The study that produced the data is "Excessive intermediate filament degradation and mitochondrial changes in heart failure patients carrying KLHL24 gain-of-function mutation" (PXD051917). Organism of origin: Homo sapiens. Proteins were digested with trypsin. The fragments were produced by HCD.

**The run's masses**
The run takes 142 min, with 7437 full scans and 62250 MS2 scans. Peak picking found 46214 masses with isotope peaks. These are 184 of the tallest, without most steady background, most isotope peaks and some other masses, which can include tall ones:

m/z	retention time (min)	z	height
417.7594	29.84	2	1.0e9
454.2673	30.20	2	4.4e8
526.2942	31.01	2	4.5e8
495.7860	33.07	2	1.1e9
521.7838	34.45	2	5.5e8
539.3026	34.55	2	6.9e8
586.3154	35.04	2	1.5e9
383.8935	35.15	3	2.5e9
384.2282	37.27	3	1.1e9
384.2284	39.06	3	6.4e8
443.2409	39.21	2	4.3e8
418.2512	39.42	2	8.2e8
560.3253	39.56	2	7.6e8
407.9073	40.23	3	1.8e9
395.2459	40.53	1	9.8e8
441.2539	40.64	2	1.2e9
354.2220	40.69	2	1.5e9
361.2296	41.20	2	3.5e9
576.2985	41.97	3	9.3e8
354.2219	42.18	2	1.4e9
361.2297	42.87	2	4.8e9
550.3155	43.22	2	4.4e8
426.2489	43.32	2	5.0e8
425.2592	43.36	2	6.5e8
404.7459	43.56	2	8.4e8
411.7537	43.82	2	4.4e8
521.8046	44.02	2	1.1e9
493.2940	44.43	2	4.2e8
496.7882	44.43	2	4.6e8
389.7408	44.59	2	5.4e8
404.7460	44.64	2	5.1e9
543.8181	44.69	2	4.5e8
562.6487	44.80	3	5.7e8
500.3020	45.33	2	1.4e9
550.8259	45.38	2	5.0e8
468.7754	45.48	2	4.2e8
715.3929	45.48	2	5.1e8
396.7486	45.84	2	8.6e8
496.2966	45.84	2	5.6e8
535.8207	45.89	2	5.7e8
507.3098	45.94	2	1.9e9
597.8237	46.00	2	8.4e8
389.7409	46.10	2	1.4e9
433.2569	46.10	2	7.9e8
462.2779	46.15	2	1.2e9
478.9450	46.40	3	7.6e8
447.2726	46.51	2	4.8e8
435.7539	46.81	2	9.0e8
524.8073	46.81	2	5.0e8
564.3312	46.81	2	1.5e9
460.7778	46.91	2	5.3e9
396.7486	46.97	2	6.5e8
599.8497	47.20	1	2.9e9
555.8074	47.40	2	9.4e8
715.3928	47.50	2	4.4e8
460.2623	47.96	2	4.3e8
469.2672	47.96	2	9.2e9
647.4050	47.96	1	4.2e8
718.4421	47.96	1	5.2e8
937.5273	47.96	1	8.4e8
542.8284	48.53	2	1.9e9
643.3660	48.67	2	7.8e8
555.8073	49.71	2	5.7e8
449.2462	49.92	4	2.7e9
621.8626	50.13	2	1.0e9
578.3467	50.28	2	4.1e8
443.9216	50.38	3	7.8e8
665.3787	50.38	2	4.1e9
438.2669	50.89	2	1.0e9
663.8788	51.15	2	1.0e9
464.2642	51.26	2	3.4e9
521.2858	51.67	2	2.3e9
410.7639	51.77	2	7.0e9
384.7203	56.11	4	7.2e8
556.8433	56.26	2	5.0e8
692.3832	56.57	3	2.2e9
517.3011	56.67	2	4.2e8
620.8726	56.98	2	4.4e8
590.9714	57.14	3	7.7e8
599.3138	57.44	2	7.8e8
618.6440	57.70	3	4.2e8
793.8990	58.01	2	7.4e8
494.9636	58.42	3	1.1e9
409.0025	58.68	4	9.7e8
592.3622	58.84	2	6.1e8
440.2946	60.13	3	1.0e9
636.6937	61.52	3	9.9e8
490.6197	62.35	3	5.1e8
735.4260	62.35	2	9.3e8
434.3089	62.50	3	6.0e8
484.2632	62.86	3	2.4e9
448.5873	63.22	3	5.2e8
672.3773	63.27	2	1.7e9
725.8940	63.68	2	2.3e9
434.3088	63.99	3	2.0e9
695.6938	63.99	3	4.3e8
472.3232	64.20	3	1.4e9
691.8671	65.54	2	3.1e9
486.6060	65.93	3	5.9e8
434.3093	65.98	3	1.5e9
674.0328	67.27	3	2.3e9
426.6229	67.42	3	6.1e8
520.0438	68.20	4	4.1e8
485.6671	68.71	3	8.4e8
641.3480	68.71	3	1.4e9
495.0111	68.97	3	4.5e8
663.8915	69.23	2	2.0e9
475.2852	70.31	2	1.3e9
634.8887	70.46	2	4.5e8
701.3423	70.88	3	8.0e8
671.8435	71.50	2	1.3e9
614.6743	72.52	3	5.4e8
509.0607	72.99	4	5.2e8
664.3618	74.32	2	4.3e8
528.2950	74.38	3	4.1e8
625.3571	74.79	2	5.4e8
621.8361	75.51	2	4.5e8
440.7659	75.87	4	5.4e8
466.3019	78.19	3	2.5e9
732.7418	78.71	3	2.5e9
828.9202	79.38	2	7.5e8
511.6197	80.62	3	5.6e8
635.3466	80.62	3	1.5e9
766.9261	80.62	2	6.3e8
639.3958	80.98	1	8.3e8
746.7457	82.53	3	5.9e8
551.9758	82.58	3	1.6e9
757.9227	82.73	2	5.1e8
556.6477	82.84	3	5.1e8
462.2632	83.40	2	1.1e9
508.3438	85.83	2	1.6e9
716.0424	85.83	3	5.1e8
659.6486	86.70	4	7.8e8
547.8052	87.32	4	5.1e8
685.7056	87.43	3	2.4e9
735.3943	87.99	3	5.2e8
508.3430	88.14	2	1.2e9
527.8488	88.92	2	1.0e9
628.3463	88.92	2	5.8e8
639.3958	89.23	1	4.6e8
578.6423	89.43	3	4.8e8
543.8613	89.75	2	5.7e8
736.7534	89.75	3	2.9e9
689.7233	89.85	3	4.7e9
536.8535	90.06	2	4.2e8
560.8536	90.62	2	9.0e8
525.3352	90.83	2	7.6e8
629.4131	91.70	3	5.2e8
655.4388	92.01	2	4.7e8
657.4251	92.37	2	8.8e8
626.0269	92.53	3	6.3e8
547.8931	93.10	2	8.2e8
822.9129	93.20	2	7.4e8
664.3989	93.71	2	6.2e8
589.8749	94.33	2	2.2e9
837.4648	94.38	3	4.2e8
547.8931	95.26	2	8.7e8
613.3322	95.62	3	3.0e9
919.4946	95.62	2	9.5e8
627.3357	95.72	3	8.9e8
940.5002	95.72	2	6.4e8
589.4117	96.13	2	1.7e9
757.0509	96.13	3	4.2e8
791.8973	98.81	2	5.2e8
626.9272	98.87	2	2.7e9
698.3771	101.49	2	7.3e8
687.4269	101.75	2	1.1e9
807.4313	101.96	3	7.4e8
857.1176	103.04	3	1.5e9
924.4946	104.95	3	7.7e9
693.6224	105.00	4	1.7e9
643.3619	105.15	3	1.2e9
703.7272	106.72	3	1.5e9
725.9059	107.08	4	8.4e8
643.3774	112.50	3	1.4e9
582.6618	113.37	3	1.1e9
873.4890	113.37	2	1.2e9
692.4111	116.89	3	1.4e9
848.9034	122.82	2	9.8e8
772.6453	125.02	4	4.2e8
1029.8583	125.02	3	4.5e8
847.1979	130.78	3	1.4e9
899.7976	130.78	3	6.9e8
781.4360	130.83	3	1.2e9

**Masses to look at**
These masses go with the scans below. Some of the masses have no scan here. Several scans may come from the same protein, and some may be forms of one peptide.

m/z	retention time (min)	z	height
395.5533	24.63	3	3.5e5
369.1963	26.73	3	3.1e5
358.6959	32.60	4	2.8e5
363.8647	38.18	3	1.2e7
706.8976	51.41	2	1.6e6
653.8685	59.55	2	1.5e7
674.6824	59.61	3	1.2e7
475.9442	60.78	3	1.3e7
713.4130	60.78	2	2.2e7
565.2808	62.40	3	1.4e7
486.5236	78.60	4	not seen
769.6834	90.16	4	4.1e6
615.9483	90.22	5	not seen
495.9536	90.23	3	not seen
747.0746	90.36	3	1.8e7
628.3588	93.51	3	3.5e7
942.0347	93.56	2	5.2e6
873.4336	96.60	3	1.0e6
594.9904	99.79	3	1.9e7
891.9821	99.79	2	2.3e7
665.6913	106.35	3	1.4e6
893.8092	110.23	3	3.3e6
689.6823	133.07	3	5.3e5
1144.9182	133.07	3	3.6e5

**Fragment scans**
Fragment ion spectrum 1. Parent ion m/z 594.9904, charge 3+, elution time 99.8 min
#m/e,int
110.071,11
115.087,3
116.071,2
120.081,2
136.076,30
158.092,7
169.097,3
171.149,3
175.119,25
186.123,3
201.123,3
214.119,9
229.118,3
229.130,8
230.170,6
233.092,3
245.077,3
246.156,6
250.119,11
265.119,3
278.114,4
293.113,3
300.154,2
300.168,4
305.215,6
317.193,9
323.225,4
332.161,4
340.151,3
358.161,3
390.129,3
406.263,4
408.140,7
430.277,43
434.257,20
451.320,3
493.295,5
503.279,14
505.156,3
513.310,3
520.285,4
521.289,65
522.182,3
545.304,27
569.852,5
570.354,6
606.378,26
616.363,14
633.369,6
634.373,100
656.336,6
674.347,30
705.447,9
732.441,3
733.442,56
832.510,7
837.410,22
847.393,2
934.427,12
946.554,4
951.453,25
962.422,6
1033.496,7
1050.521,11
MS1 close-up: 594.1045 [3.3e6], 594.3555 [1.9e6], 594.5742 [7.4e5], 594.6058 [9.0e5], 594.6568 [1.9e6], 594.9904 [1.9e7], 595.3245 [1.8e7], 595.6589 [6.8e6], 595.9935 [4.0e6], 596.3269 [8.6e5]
Rank 1: [TMTpro]-ESLVVNYEDLAAR
Confidence: 99%
From: DNA replication licensing factor MCM2 (MCM2, P49736)
Peak assignments: 136.076 is Imm-Y, 158.092 is y1-NH3, 175.119 is y1, 186.123 is VN-CO internal, 201.123 is SL internal, 214.119 is VN internal, 229.118 is DL internal, 229.130 is y2-NH3, 245.077 is ED internal, 246.156 is y2, 250.119 is NY-CO internal, 265.119 is YE-CO internal, 278.114 is NY internal, 293.113 is YE internal, 300.154 is DLA internal, 300.168 is y3-NH3, 305.215 is tag ion, 317.193 is y3, 340.151 is EDL-H2O internal, 358.161 is EDL internal, 390.129 is YED-H2O internal, 406.263 is a1, 408.140 is YED internal, 430.277 is y4, 434.257 is b1, 493.295 is a2, 503.279 is b2-H2O, 521.289 is b2, 522.182 is NYED internal, 545.304 is y5, 606.378 is a3, 616.363 is b3-H2O, 634.373 is b3, 656.336 is y6-H2O, 674.347 is y6, 705.447 is a4, 733.442 is b4, 832.510 is b5, 837.410 is y7, 934.427 is y8-NH3, 946.554 is b6, 951.453 is y8, 1033.496 is y9-NH3, 1050.521 is y9

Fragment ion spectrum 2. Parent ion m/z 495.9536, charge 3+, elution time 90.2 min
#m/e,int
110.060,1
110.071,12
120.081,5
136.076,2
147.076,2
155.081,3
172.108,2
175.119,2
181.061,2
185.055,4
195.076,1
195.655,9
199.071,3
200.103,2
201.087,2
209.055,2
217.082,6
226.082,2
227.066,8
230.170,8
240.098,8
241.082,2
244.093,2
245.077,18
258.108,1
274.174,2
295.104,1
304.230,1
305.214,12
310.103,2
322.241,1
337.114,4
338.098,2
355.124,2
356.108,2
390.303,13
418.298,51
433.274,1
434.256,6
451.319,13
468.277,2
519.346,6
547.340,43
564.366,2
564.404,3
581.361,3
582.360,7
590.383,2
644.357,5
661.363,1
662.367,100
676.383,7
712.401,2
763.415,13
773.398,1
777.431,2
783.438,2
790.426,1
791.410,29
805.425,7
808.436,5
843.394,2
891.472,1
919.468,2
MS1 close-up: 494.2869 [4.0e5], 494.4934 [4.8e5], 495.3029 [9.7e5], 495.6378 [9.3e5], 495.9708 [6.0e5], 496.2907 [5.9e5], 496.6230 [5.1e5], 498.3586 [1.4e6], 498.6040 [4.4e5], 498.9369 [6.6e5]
Rank 1: [TMTpro]-ELEEVMK[TMTpro]
Confidence: 99%
From: Splicing regulatory glutamine/lysine-rich protein 1 (SREK1, Q8WXA9)
Peak assignments: 305.214 is tag ion, 434.256 is b1, 451.319 is y1, 519.346 is a2, 547.340 is b2, 582.360 is y2, 676.383 is b3, 777.431 is a4, 805.425 is b4

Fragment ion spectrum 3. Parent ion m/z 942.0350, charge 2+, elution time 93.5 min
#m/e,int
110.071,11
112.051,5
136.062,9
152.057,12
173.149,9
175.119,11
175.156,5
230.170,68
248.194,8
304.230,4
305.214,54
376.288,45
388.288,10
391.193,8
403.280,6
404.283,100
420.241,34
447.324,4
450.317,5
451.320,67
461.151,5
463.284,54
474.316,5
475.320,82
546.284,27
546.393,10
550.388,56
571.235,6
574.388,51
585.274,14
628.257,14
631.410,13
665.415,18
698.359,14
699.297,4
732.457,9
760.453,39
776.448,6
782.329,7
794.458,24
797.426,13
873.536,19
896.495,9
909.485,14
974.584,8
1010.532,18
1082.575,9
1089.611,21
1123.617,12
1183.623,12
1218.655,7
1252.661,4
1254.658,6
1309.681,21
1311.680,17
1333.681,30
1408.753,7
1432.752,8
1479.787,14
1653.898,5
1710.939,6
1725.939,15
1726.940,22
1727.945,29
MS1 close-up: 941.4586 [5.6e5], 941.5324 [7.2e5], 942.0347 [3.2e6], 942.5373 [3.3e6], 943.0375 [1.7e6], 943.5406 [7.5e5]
Rank 1: [TMTpro]-VAVGELTDEDVK[TMTpro]
Confidence: 99%
From: DNA replication licensing factor MCM2 (MCM2, P49736)
Peak assignments: 305.214 is tag ion, 376.288 is a1, 404.283 is b1, 447.324 is a2, 451.320 is y1, 461.151 is TDED internal, 475.320 is b2, 546.393 is a3, 550.388 is y2, 574.388 is b3, 631.410 is b4, 665.415 is y3, 732.457 is a5, 760.453 is b5, 776.448 is y4-H2O, 794.458 is y4, 873.536 is b6, 909.485 is y5, 974.584 is b7, 1010.532 is y6, 1089.611 is b8, 1123.617 is y7, 1218.655 is b9, 1252.661 is y8, 1309.681 is y9, 1333.681 is b10, 1408.753 is y10, 1432.752 is b11, 1479.787 is y11

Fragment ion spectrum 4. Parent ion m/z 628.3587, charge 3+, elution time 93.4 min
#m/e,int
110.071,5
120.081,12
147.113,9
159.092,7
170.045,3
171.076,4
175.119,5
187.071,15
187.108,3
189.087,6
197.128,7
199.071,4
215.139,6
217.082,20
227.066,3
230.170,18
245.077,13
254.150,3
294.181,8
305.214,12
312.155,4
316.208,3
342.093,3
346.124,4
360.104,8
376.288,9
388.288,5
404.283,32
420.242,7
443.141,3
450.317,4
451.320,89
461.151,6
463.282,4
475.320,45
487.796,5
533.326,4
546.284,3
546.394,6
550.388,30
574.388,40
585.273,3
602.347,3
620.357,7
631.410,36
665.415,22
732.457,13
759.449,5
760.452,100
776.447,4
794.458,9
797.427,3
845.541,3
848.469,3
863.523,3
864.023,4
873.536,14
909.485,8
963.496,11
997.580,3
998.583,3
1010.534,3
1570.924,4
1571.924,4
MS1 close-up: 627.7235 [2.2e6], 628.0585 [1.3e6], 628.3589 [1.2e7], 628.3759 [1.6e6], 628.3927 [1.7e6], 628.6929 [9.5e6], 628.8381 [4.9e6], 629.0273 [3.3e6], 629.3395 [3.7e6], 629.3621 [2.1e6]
Same neutral mass as scan 3, at another charge and at about the same time. The peaks in common include that scan's b5, b6, y1, y2, y3, y4, y5 and y6.
Rank 1: [TMTpro]-VAVGELTDEDVK[TMTpro]
Confidence: 99%
From: DNA replication licensing factor MCM2 (MCM2, P49736)
Peak assignments: 187.071 is GE internal, 189.087 is TD-CO internal, 197.128 is LT-H2O internal, 199.071 is TD-H2O internal, 215.139 is LT internal, 217.082 is TD internal, 227.066 is DE-H2O internal, 245.077 is DE internal, 305.214 is tag ion, 342.093 is DED-H2O internal, 346.124 is TDE internal, 360.104 is DED internal, 376.288 is a1, 404.283 is b1, 451.320 is y1, 461.151 is TDED internal, 475.320 is b2, 546.394 is a3, 550.388 is y2, 574.388 is b3, 631.410 is b4, 665.415 is y3, 732.457 is a5, 760.452 is b5, 776.447 is y4-H2O, 794.458 is y4, 845.541 is a6, 873.536 is b6, 909.485 is y5, 1010.534 is y6

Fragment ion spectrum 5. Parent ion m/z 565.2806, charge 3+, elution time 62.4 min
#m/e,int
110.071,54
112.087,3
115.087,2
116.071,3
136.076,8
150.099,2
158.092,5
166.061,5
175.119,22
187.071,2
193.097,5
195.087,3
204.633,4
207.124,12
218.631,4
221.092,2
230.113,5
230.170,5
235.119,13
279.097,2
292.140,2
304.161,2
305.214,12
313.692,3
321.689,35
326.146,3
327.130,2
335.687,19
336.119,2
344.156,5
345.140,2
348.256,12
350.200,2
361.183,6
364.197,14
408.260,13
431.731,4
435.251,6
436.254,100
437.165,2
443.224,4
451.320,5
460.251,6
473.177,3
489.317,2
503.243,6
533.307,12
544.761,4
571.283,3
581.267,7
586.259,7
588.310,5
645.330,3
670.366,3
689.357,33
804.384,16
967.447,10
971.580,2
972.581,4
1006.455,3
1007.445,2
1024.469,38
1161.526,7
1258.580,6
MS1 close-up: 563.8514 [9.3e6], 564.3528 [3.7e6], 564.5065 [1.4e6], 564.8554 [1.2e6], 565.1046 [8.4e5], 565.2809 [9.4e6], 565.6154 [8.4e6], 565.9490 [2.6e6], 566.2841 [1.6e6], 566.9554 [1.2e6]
Rank 1: [TMTpro]-MPHGYDTQVGER
Confidence: 99%
From: Iron-sulfur clusters transporter ABCB7, mitochondrial (ABCB7, O75027)
Peak assignments: 110.071 is Imm-H, 112.087 is Imm-R-NH3, 136.076 is Imm-Y, 158.092 is y1-NH3, 175.119 is y1, 187.071 is GE internal, 193.097 is GY-CO internal, 195.087 is HG internal, 207.124 is PH-CO internal, 221.092 is GY internal, 230.113 is TQ internal, 235.119 is PH internal, 279.097 is YD internal, 292.140 is PHG internal, 304.161 is y2, 305.214 is tag ion, 327.130 is DTQ-H2O internal, 335.687 is b3^2, 336.119 is GYD internal, 344.156 is y3-NH3, 345.140 is DTQ internal, 361.183 is y3, 364.197 is b4^2, 408.260 is a1, 436.254 is b1, 437.165 is GYDT internal, 443.224 is y4-NH3, 460.251 is y4, 473.177 is HGYD internal, 503.243 is b6^2, 533.307 is b2, 544.761 is b7-H2O^2, 571.283 is y5-NH3, 581.267 is y10^2, 588.310 is y5, 670.366 is b3, 689.357 is y6, 804.384 is y7, 967.447 is y8, 1006.455 is y9-H2O, 1007.445 is y9-NH3, 1024.469 is y9, 1161.526 is y10, 1258.580 is y11

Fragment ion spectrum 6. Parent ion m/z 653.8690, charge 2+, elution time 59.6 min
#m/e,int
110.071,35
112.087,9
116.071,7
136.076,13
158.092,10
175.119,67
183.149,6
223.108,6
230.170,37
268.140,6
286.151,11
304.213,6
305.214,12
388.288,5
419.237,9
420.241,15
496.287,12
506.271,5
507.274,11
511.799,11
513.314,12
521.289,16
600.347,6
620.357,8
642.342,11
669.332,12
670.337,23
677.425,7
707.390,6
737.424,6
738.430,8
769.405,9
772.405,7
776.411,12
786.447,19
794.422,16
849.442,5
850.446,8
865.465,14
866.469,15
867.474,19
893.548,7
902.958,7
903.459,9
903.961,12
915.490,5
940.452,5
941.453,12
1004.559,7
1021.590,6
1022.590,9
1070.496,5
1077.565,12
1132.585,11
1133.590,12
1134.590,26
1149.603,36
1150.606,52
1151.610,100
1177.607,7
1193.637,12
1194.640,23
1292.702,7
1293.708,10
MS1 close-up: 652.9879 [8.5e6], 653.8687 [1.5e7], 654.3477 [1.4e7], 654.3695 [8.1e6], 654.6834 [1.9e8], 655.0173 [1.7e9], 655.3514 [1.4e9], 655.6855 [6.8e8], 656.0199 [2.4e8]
Rank 1: [TMTpro]-SEVSSPIQR
Confidence: 99%
From: Pleckstrin homology domain-containing family A member 5 (PLEKHA5, Q9HAU0)
Peak assignments: 112.087 is Imm-R-NH3, 158.092 is y1-NH3, 175.119 is y1, 286.151 is y2-NH3, 305.214 is tag ion, 496.287 is y4-NH3, 513.314 is y4, 521.289 is b2, 600.347 is y5, 620.357 is b3, 707.390 is b4, 776.411 is b5-H2O, 786.447 is y7, 794.422 is b5, 915.490 is y8, 1004.559 is b7

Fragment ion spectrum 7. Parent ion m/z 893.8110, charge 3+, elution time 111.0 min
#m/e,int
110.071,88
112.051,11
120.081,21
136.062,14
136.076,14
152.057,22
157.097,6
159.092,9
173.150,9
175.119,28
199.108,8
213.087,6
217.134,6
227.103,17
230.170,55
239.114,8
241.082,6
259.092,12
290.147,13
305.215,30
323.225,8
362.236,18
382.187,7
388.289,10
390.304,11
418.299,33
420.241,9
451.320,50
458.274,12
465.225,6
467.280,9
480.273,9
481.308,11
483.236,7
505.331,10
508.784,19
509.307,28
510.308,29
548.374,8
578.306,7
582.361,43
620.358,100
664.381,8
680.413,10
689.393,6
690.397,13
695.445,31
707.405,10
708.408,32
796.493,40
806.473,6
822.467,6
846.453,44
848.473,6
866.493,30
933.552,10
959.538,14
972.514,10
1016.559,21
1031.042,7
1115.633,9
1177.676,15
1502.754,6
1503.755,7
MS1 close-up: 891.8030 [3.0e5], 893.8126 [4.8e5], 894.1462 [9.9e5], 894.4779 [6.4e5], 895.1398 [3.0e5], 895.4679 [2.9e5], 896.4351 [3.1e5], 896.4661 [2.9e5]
Rank 1: [TMTpro]-LSDPELGVEEEPFHTIMK[TMTpro]
Confidence: 99%
From: Condensin complex subunit 1 (NCAPD2, Q15021)
Peak assignments: 110.071 is Imm-H, 120.081 is Imm-F, 157.097 is GV internal, 199.108 is PE-CO internal, 213.087 is DP internal, 227.103 is PE internal, 239.114 is HT internal, 241.082 is EE-H2O internal, 259.092 is EE internal, 305.215 is tag ion, 382.187 is PFH internal, 390.304 is a1, 418.299 is b1, 451.320 is y1, 458.274 is y5-H2O^2, 467.280 is y5^2, 483.236 is PFHT internal, 505.331 is b2, 582.361 is y2, 620.358 is b3, 695.445 is y3, 796.493 is y4, 846.453 is b5, 933.552 is y5, 959.538 is b6, 1016.559 is b7, 1115.633 is b8, 1177.676 is y7, 1502.754 is b11, 1503.755 is b11+i

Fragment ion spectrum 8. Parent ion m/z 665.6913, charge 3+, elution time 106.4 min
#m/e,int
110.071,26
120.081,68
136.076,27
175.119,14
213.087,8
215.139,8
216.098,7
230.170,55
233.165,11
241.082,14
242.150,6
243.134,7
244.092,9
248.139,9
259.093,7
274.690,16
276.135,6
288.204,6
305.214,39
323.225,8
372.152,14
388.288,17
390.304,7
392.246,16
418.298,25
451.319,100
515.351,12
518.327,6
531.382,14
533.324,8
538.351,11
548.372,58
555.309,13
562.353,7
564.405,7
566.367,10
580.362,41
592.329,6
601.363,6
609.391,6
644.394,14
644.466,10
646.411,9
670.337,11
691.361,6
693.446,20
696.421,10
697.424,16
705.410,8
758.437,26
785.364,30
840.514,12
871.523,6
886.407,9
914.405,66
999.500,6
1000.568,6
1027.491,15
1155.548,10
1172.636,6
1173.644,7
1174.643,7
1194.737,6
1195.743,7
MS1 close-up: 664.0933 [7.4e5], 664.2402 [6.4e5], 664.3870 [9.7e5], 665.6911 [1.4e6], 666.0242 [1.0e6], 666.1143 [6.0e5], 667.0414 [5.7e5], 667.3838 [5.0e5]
Rank 1: [TMTpro]-SYN[Deamidated]DELQFLEK[TMTpro]
Confidence: 99%
From: RNA-splicing ligase RtcB homolog (RTCB, Q9Y3I0)
Peak assignments: 120.081 is Imm-F, 136.076 is Imm-Y, 215.139 is EL-CO internal, 242.150 is LQ internal, 243.134 is EL internal, 248.139 is QF-CO internal, 276.135 is QF internal, 305.214 is tag ion, 392.246 is b1, 451.319 is y1, 555.309 is b2, 562.353 is y2-H2O, 580.362 is y2, 670.337 is b3, 693.446 is y3, 785.364 is b4, 840.514 is y4, 886.407 is a5, 914.405 is b5, 999.500 is a6, 1027.491 is b6, 1155.548 is b7

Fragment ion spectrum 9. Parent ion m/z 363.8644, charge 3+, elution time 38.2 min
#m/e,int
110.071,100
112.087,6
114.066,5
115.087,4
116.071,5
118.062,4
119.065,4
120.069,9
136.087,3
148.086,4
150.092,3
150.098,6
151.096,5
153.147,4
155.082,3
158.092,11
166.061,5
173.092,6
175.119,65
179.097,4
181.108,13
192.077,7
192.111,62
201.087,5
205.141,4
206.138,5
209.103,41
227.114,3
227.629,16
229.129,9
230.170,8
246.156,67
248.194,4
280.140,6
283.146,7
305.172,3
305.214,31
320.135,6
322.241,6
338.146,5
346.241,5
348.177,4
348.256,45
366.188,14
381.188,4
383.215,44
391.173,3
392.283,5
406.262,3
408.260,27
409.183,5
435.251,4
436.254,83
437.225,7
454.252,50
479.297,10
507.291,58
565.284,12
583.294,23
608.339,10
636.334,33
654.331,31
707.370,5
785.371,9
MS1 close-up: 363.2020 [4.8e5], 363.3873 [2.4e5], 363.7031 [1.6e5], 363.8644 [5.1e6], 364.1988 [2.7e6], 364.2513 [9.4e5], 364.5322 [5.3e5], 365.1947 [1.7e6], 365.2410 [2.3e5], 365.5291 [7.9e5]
Rank 1: [TMTpro]-MAEAHAR
Confidence: 99%
From: DNA replication licensing factor MCM2 (MCM2, P49736)
Peak assignments: 110.071 is Imm-H, 112.087 is Imm-R-NH3, 158.092 is y1-NH3, 173.092 is AE-CO internal, 175.119 is y1, 181.108 is AH-CO internal, 192.111 is y3^2, 201.087 is AE internal, 209.103 is AH internal, 227.629 is y4^2, 229.129 is y2-NH3, 246.156 is y2, 280.140 is AHA internal, 283.146 is y5-H2O^2, 305.214 is tag ion, 320.135 is EAH-H2O internal, 338.146 is EAH internal, 366.188 is y3-NH3, 383.215 is y3, 408.260 is a1, 409.183 is AEAH internal, 436.254 is b1, 437.225 is y4-NH3, 454.252 is y4, 479.297 is a2, 507.291 is b2, 565.284 is y5-H2O, 583.294 is y5, 608.339 is a3, 636.334 is b3, 654.331 is y6, 707.370 is b4

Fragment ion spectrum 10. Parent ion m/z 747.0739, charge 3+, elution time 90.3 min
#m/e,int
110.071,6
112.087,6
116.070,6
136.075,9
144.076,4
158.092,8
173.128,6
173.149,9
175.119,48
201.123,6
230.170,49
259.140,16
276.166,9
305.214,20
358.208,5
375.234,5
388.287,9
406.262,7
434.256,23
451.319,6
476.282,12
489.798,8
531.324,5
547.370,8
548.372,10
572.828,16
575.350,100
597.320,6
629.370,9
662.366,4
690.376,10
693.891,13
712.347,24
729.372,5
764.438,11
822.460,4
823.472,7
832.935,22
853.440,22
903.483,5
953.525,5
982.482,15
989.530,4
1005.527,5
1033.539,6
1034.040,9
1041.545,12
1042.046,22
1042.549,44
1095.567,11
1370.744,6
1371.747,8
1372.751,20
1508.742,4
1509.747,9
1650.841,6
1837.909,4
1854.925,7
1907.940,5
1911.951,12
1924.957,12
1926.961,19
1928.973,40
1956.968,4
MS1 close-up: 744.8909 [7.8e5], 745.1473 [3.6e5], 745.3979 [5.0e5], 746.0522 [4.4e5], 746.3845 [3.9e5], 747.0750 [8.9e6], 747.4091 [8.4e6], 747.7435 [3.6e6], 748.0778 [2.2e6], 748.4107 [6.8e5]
Rank 1: [TMTpro]-EYDK[TMTpro]LEYDVTVTR
Confidence: 99%
From: Pleckstrin homology domain-containing family A member 5 (PLEKHA5, Q9HAU0)
Peak assignments: 112.087 is Imm-R-NH3, 136.075 is Imm-Y, 158.092 is y1-NH3, 173.128 is VT-CO internal, 175.119 is y1, 201.123 is VT internal, 259.140 is y2-NH3, 276.166 is y2, 305.214 is tag ion, 358.208 is y3-NH3, 375.234 is y3, 406.262 is a1, 434.256 is b1, 476.282 is y4, 572.828 is b4^2, 575.350 is y5, 597.320 is b2, 629.370 is b5^2, 690.376 is y6, 693.891 is b6^2, 712.347 is b3, 764.438 is y10^2, 832.935 is b8^2, 853.440 is y7, 903.483 is y12^2, 982.482 is y8, 1095.567 is y9

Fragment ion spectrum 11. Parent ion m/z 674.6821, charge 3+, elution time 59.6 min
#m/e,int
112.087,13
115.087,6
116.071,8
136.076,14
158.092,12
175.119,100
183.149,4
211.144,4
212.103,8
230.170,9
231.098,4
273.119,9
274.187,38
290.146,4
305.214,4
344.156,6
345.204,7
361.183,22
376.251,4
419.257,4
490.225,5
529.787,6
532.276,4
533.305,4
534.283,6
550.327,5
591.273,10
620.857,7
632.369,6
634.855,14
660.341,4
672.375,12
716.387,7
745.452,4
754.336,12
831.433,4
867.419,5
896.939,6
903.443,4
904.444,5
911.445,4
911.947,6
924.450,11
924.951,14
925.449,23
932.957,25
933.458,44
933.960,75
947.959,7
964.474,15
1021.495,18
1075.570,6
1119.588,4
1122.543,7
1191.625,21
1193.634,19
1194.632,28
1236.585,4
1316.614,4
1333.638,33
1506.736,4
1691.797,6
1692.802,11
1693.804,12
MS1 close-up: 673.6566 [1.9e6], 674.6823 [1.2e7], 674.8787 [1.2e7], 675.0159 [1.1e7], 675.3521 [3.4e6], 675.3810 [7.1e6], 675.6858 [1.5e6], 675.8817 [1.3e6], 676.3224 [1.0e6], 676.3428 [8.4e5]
Rank 1: [TMTpro]-GGNRPNTGPLYTEADR
Confidence: 99%
From: Pleckstrin homology domain-containing family A member 5 (PLEKHA5, Q9HAU0)
Peak assignments: 112.087 is Imm-R-NH3, 136.076 is Imm-Y, 158.092 is y1-NH3, 175.119 is y1, 183.149 is PL-CO internal, 211.144 is PL internal, 212.103 is PN internal, 231.098 is TE internal, 273.119 is y2-NH3, 290.146 is y2, 305.214 is tag ion, 344.156 is y3-NH3, 345.204 is b4^2, 361.183 is y3, 419.257 is b2, 490.225 is y4, 529.787 is b8^2, 533.305 is b3, 591.273 is y5, 634.855 is b10^2, 672.375 is b4-NH3, 716.387 is b11^2, 754.336 is y6, 831.433 is b13^2, 867.419 is y7, 964.474 is y8, 1021.495 is y9, 1122.543 is y10, 1236.585 is y11, 1316.614 is y12-NH3, 1333.638 is y12

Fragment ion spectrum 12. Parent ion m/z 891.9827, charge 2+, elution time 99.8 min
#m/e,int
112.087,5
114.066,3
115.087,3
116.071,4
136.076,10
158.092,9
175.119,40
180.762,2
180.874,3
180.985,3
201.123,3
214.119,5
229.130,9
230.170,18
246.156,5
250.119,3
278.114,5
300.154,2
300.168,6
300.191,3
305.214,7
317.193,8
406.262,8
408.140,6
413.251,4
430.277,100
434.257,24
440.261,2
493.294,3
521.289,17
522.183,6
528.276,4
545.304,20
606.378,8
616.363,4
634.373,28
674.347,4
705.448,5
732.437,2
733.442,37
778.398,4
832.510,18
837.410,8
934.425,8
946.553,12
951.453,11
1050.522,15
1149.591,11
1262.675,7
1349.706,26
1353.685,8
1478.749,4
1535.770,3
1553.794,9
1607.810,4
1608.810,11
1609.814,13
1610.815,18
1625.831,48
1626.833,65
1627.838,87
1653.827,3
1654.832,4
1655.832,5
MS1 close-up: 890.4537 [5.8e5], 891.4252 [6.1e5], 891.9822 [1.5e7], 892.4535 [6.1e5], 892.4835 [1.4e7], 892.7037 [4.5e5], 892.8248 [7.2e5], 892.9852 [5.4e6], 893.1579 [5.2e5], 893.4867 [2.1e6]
Same neutral mass as scan 1, in a different charge state and at about the same time. The peaks in common include that scan's y2, y3, y4, y5, y6, y7, y8 and y9.
Rank 1: [TMTpro]-ESLVVNYEDLAAR
Confidence: 99%
From: DNA replication licensing factor MCM2 (MCM2, P49736)
Peak assignments: 112.087 is Imm-R-NH3, 136.076 is Imm-Y, 158.092 is y1-NH3, 175.119 is y1, 201.123 is SL internal, 214.119 is VN internal, 229.130 is y2-NH3, 246.156 is y2, 250.119 is NY-CO internal, 278.114 is NY internal, 300.154 is DLA internal, 300.168 is y3-NH3, 300.191 is SLV internal, 305.214 is tag ion, 317.193 is y3, 406.262 is a1, 408.140 is YED internal, 413.251 is y4-NH3, 430.277 is y4, 434.257 is b1, 493.294 is a2, 521.289 is b2, 522.183 is NYED internal, 528.276 is y5-NH3, 545.304 is y5, 606.378 is a3, 616.363 is b3-H2O, 634.373 is b3, 674.347 is y6, 705.448 is a4, 733.442 is b4, 832.510 is b5, 837.410 is y7, 934.425 is y8-NH3, 946.553 is b6, 951.453 is y8, 1050.522 is y9, 1149.591 is y10, 1262.675 is y11, 1349.706 is y12, 1353.685 is b9

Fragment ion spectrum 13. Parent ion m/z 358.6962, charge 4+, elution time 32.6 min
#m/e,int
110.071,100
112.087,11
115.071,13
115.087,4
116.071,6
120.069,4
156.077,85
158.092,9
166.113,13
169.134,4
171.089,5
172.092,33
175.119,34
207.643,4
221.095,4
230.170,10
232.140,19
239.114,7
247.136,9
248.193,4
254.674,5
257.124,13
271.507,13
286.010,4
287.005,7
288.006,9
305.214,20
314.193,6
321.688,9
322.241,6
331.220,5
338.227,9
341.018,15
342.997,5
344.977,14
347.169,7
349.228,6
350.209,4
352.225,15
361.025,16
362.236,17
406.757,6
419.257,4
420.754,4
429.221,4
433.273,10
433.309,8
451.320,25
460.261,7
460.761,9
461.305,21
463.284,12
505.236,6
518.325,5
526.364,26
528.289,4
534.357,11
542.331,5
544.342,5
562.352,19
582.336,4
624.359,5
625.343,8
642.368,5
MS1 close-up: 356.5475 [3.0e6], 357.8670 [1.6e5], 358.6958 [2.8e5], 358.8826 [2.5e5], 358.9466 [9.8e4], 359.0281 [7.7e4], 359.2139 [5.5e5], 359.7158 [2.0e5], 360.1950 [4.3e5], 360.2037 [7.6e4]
Rank 1: [TMTpro]-RLEHSGTDGR
Confidence: 75%
Other candidates: something unlisted (25%)
From: Centrobin (CNTROB, Q8N137), if the peptide is right
Peak assignments: 110.071 is Imm-H, 112.087 is Imm-R-NH3, 158.092 is y1-NH3, 175.119 is y1, 232.140 is y2, 305.214 is tag ion, 347.169 is y3, 352.225 is b3^2, 420.754 is b4^2, 505.236 is y5

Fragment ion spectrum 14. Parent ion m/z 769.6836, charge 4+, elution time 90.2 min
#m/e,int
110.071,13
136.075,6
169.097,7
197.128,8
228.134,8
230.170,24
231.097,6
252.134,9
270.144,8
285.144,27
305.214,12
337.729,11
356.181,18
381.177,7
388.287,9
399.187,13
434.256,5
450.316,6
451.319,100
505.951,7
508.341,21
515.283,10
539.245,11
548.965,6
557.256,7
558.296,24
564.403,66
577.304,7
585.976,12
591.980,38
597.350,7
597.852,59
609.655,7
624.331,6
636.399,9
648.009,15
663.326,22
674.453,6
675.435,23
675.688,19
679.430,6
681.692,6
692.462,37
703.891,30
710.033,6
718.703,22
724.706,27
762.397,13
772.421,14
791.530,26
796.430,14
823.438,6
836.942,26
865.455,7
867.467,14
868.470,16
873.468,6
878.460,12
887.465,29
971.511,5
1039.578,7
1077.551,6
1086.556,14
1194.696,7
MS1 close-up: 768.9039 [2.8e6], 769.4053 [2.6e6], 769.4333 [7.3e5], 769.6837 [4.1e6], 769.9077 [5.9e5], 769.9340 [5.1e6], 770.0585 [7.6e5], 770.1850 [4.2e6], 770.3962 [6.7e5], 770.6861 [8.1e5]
Rank 1: [TMTpro]-ENDVK[TMTpro]PDHETPATEIVQLK[TMTpro]
Confidence: 99%
From: Pleckstrin homology domain-containing family A member 5 (PLEKHA5, Q9HAU0)
Peak assignments: 110.071 is Imm-H, 169.097 is PA internal, 228.134 is VQ internal, 231.097 is ET internal, 252.134 is TPA-H2O internal, 270.144 is TPA internal, 305.214 is tag ion, 399.187 is ETPA internal, 434.256 is b1, 451.319 is y1, 515.283 is b8^3, 558.296 is b9^3, 564.403 is y2, 591.980 is b10^3, 597.852 is b5^2, 624.331 is b11^3, 648.009 is b12^3, 663.326 is b3, 674.453 is y3-H2O, 675.435 is y3-NH3, 681.692 is b13^3, 692.462 is y3, 703.891 is b7^2, 724.706 is b14^3, 762.397 is b4, 772.421 is b8^2, 791.530 is y4, 836.942 is b9^2, 878.460 is b10-H2O^2, 887.465 is b10^2, 971.511 is b12^2, 1077.551 is b14-H2O^2, 1086.556 is b14^2, 1194.696 is b5

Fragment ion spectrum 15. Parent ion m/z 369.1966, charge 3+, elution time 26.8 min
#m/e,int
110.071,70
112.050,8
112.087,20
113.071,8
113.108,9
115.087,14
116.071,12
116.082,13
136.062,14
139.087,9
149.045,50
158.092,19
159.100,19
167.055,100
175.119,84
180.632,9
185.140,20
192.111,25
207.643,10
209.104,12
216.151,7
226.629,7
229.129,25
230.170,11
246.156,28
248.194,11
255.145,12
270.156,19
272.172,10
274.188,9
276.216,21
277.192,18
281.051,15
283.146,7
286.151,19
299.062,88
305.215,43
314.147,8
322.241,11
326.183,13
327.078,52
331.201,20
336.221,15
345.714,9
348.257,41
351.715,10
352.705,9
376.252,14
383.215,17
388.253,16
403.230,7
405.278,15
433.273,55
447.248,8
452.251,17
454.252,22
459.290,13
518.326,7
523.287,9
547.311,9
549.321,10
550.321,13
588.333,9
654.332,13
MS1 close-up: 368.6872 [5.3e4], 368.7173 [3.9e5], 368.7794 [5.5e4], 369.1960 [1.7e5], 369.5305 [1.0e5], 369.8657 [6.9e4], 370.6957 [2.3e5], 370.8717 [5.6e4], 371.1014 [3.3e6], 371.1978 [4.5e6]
Relative to scan 9, the neutral mass is about 16.00 Da heavier. Recurring here: that scan's y1, y2, y3, y3^2, y4 and y6. Moved by the same mass: scan 9's b1 to 452.251, b2 to 523.287.
Rank 1: [TMTpro]-M[Oxidation]AEAHAR
Confidence: 99%
From: DNA replication licensing factor MCM2 (MCM2, P49736)
Peak assignments: 110.071 is Imm-H, 112.087 is Imm-R-NH3, 158.092 is y1-NH3, 175.119 is y1, 192.111 is y3^2, 229.129 is y2-NH3, 246.156 is y2, 283.146 is y5-H2O^2, 305.215 is tag ion, 383.215 is y3, 452.251 is b1, 454.252 is y4, 459.290 is b2-CH4SO, 523.287 is b2, 588.333 is b3-CH4SO, 654.332 is y6

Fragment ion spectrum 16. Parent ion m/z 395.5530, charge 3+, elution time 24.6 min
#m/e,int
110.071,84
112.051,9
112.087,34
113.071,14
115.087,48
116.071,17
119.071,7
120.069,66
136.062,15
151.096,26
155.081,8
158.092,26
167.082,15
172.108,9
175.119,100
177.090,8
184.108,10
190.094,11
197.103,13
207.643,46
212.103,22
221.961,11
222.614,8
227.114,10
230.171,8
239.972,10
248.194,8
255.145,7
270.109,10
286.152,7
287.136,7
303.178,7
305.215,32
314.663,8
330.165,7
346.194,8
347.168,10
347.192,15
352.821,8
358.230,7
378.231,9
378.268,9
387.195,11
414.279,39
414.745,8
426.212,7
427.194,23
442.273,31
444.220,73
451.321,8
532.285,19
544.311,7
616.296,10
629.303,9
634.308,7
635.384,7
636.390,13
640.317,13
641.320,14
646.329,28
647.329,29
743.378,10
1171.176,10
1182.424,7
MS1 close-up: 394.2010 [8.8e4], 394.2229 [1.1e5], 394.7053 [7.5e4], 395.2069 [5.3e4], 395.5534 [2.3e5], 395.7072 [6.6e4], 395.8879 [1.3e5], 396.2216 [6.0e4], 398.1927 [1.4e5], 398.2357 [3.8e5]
Rank 1: [TMTpro]-HPNTQQR
Confidence: 85%
Other candidates: something unlisted (15%)
From: Condensin complex subunit 1 (NCAPD2, Q15021)
Peak assignments: 110.071 is Imm-H, 112.087 is Imm-R-NH3, 158.092 is y1-NH3, 175.119 is y1, 286.152 is y2-NH3, 303.178 is y2, 305.215 is tag ion, 314.663 is y5-H2O^2, 414.279 is a1, 442.273 is b1, 532.285 is y4, 629.303 is y5-NH3, 646.329 is y5, 743.378 is y6

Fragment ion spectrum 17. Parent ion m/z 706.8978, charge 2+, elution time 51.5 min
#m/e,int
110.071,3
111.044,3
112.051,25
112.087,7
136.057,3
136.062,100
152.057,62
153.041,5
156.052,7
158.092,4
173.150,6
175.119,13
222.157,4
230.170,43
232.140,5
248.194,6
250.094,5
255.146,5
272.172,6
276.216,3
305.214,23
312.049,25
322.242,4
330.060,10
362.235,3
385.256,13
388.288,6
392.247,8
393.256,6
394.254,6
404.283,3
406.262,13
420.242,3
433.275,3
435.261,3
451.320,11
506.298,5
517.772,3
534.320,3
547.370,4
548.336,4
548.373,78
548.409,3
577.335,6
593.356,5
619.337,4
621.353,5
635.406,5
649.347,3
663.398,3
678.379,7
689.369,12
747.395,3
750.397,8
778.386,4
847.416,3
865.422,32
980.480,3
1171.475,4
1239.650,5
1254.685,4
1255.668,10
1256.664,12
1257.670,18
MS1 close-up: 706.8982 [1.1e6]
Rank 1: [TMTpro]-TSQEDPK[TMTpro]
Confidence: 90%
From: Condensin complex subunit 1 (NCAPD2, Q15021)
Peak assignments: 305.214 is tag ion, 406.262 is b1, 451.320 is y1, 548.373 is y2, 593.356 is a3, 621.353 is b3, 663.398 is y3, 750.397 is b4, 847.416 is b5-H2O, 865.422 is b5

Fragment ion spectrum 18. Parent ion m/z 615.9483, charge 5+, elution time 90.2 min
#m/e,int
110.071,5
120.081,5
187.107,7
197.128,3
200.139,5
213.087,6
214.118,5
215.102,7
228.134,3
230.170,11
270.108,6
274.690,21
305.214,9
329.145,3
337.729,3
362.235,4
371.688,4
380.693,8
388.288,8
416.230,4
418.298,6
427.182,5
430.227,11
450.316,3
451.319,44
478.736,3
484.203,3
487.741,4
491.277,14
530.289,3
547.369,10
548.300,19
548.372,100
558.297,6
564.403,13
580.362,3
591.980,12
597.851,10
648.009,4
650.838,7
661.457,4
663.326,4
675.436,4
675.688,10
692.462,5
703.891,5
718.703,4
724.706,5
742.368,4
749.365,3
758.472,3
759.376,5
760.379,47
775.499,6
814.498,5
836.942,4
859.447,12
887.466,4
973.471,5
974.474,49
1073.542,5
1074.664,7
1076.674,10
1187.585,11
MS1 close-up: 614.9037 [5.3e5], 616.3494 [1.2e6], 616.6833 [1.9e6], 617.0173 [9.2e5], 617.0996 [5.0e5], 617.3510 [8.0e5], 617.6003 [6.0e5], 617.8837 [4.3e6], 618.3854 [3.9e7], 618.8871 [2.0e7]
The same neutral mass as scan 14, at another charge and at about the same time. Recurring here: that scan's b9^3, b10^2, b10^3, b12^3, b14^3, y1, y2 and y3.
Rank 1: [TMTpro]-ENDVK[TMTpro]PDHETPATEIVQLK[TMTpro]
Confidence: 99%
From: Pleckstrin homology domain-containing family A member 5 (PLEKHA5, Q9HAU0)
Peak assignments: 110.071 is Imm-H, 305.214 is tag ion, 329.145 is NDV internal, 451.319 is y1, 530.289 is b2-H2O, 548.300 is b2, 558.297 is b9^3, 564.403 is y2, 591.980 is b10^3, 597.851 is b5^2, 648.009 is b12^3, 663.326 is b3, 675.436 is y3-NH3, 692.462 is y3, 703.891 is b7^2, 724.706 is b14^3, 836.942 is b9^2, 887.466 is b10^2

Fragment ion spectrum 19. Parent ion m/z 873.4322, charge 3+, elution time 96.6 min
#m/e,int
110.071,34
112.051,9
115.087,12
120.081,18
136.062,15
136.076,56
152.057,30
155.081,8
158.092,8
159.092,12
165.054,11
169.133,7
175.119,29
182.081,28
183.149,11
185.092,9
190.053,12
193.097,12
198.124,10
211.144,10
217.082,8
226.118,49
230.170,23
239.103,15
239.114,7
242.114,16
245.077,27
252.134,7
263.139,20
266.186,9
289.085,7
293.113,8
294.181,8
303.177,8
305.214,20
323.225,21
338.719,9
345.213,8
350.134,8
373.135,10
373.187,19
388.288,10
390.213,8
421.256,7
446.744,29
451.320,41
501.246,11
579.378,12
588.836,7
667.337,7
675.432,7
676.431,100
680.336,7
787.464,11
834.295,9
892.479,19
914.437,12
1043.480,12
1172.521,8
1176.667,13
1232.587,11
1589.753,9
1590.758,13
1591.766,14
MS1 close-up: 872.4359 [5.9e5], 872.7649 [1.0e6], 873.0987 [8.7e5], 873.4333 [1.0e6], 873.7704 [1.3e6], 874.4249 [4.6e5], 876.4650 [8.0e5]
Rank 1: [TMTpro]-RQSTDLPTGWEEAYTFEGAR
Confidence: 90%
From: Pleckstrin homology domain-containing family A member 5 (PLEKHA5, Q9HAU0)
Peak assignments: 120.081 is Imm-F, 136.076 is Imm-Y, 158.092 is y1-NH3, 159.092 is Imm-W, 175.119 is y1, 303.177 is y3, 305.214 is tag ion, 446.744 is b5^2, 680.336 is y6, 892.479 is b5, 914.437 is y8, 1043.480 is y9, 1172.521 is y10

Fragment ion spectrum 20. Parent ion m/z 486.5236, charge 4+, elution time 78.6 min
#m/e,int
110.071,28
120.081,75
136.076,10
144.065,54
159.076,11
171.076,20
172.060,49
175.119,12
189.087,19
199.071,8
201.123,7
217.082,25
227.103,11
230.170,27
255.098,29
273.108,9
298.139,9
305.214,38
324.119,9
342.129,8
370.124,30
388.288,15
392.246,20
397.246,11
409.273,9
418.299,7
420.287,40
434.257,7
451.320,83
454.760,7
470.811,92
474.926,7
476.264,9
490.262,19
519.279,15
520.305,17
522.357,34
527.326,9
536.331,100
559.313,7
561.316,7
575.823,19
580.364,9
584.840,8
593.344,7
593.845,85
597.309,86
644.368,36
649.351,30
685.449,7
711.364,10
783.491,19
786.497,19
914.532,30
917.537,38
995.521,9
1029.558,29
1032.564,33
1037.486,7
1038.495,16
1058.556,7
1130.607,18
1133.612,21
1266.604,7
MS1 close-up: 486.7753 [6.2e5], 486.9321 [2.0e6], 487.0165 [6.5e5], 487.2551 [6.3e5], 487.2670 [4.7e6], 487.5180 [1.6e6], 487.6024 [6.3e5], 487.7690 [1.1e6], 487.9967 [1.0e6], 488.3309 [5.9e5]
Rank 1: [TMTpro]-YRPEEVDIDAK[TMTpro]
Confidence: 90%
From: Pleckstrin homology domain-containing family A member 5 (PLEKHA5, Q9HAU0)
Peak assignments: 136.076 is Imm-Y, 305.214 is tag ion, 451.320 is y1, 490.262 is b5^2, 522.357 is y2, 597.309 is b7^2, 711.364 is b9^2

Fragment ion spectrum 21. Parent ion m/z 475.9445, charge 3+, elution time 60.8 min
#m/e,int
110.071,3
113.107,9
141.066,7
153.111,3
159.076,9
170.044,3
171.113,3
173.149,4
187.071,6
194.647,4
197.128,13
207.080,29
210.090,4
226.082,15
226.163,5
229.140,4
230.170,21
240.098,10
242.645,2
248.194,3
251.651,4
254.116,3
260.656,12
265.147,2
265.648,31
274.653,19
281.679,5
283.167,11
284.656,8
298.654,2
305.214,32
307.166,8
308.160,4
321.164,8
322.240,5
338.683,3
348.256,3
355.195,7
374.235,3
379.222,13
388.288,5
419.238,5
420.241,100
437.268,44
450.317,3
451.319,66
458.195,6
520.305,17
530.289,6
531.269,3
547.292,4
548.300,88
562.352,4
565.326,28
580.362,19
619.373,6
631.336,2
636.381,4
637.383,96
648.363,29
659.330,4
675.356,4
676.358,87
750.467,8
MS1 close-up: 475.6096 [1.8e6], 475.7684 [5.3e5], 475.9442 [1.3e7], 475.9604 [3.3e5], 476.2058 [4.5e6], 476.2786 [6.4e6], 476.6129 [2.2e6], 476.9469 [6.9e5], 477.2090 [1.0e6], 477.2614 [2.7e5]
Rank 1: [TMTpro]-DQQIGEK[TMTpro]
Confidence: 99%
From: DNA replication licensing factor MCM2 (MCM2, P49736)
Peak assignments: 159.076 is GE-CO internal, 171.113 is IG internal, 187.071 is GE internal, 226.163 is y1^2, 281.679 is y2-H2O^2, 305.214 is tag ion, 420.241 is b1, 451.319 is y1, 520.305 is a2, 530.289 is b2-H2O, 531.269 is b2-NH3, 548.300 is b2, 562.352 is y2-H2O, 580.362 is y2, 619.373 is y3-H2O, 637.383 is y3, 648.363 is a3, 659.330 is b3-NH3, 676.358 is b3, 750.467 is y4

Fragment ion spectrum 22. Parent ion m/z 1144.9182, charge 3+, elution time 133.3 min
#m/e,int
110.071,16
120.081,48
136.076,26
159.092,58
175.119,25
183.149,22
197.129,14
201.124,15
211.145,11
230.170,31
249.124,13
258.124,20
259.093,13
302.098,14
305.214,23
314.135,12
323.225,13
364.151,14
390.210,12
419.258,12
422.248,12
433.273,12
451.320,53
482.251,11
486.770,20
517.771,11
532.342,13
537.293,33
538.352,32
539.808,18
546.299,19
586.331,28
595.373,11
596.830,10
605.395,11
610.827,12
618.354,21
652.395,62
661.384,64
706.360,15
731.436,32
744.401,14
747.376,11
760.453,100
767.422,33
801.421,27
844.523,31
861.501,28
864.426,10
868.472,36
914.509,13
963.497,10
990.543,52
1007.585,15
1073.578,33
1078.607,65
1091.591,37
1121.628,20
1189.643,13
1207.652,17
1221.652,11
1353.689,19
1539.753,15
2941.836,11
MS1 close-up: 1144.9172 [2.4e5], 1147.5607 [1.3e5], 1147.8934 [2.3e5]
Rank 1: no confident match

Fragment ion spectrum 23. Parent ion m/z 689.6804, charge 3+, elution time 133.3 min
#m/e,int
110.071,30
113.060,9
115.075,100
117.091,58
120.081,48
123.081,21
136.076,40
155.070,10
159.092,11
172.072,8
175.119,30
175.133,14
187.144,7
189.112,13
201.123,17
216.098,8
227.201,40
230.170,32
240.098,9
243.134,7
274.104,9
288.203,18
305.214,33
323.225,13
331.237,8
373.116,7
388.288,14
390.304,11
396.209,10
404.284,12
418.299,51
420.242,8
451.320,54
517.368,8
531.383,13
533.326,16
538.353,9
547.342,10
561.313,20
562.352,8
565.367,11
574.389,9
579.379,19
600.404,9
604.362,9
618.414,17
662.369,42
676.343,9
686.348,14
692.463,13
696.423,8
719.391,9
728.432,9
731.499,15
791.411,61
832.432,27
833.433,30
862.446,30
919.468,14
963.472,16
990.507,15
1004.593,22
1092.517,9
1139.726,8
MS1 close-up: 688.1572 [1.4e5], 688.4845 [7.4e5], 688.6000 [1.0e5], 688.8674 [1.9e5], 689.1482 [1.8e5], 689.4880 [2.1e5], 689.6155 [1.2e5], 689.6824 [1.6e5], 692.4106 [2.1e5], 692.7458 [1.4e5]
Rank 1: [TMTpro]-DLEEALEMGVDWSLR
Confidence: 90%
From: RNA-splicing ligase RtcB homolog (RTCB, Q9Y3I0)
Peak assignments: 159.092 is Imm-W, 175.119 is y1, 288.203 is y2, 305.214 is tag ion, 420.242 is b1, 533.326 is b2, 561.313 is y4, 662.369 is b3, 676.343 is y5, 791.411 is b4, 832.432 is y7, 862.446 is b5, 963.472 is y8, 1092.517 is y9

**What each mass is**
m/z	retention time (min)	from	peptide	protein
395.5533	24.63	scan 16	[TMTpro]-HPNTQQR	NCAPD2
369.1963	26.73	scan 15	[TMTpro]-M[Oxidation]AEAHAR	MCM2
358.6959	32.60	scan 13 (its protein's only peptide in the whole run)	[TMTpro]-RLEHSGTDGR (uncertain)	CNTROB, if the peptide is right (rests on one peptide)
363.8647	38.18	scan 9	[TMTpro]-MAEAHAR	MCM2
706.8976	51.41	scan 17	[TMTpro]-TSQEDPK[TMTpro]	NCAPD2
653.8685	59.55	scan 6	[TMTpro]-SEVSSPIQR	PLEKHA5
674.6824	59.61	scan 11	[TMTpro]-GGNRPNTGPLYTEADR	PLEKHA5
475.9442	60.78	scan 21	[TMTpro]-DQQIGEK[TMTpro]	MCM2
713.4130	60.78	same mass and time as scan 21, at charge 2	[TMTpro]-DQQIGEK[TMTpro]	MCM2
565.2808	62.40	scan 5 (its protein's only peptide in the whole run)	[TMTpro]-MPHGYDTQVGER	ABCB7 (rests on one peptide)
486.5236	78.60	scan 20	[TMTpro]-YRPEEVDIDAK[TMTpro]	PLEKHA5
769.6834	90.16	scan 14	[TMTpro]-ENDVK[TMTpro]PDHETPATEIVQLK[TMTpro]	PLEKHA5
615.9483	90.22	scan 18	[TMTpro]-ENDVK[TMTpro]PDHETPATEIVQLK[TMTpro]	PLEKHA5
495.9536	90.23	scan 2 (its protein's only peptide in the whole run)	[TMTpro]-ELEEVMK[TMTpro]	SREK1 (rests on one peptide)
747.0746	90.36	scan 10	[TMTpro]-EYDK[TMTpro]LEYDVTVTR	PLEKHA5
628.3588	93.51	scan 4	[TMTpro]-VAVGELTDEDVK[TMTpro]	MCM2
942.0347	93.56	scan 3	[TMTpro]-VAVGELTDEDVK[TMTpro]	MCM2
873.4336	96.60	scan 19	[TMTpro]-RQSTDLPTGWEEAYTFEGAR	PLEKHA5
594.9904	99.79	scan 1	[TMTpro]-ESLVVNYEDLAAR	MCM2
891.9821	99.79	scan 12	[TMTpro]-ESLVVNYEDLAAR	MCM2
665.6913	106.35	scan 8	[TMTpro]-SYN[Deamidated]DELQFLEK[TMTpro]	RTCB
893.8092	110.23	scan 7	[TMTpro]-LSDPELGVEEEPFHTIMK[TMTpro]	NCAPD2
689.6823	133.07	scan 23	[TMTpro]-DLEEALEMGVDWSLR	RTCB
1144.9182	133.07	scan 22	not assigned	-

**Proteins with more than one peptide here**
- Scans 1, 3, 4, 9, 12, 15 and 21: 4 peptides of DNA replication licensing factor MCM2 (MCM2, P49736). These scans cover residues 228-240, 451-462, 470-476 and 773-779 of its 904 residues.
- Scans 6, 10, 11, 14, 18, 19 and 20: 6 peptides of Pleckstrin homology domain-containing family A member 5 (PLEKHA5, Q9HAU0). These scans cover residues 53-72, 388-403, 564-572, 628-638, 721-733 and 965-983 of its 1116 residues.
- Scans 7, 16 and 17: 3 peptides of Condensin complex subunit 1 (NCAPD2, Q15021). These scans cover residues 906-912, 1174-1191 and 1349-1355 of its 1401 residues.
- Scans 8 and 23: 2 peptides of RNA-splicing ligase RtcB homolog (RTCB, Q9Y3I0). These scans cover residues 4-14 and 167-181 of its 505 residues.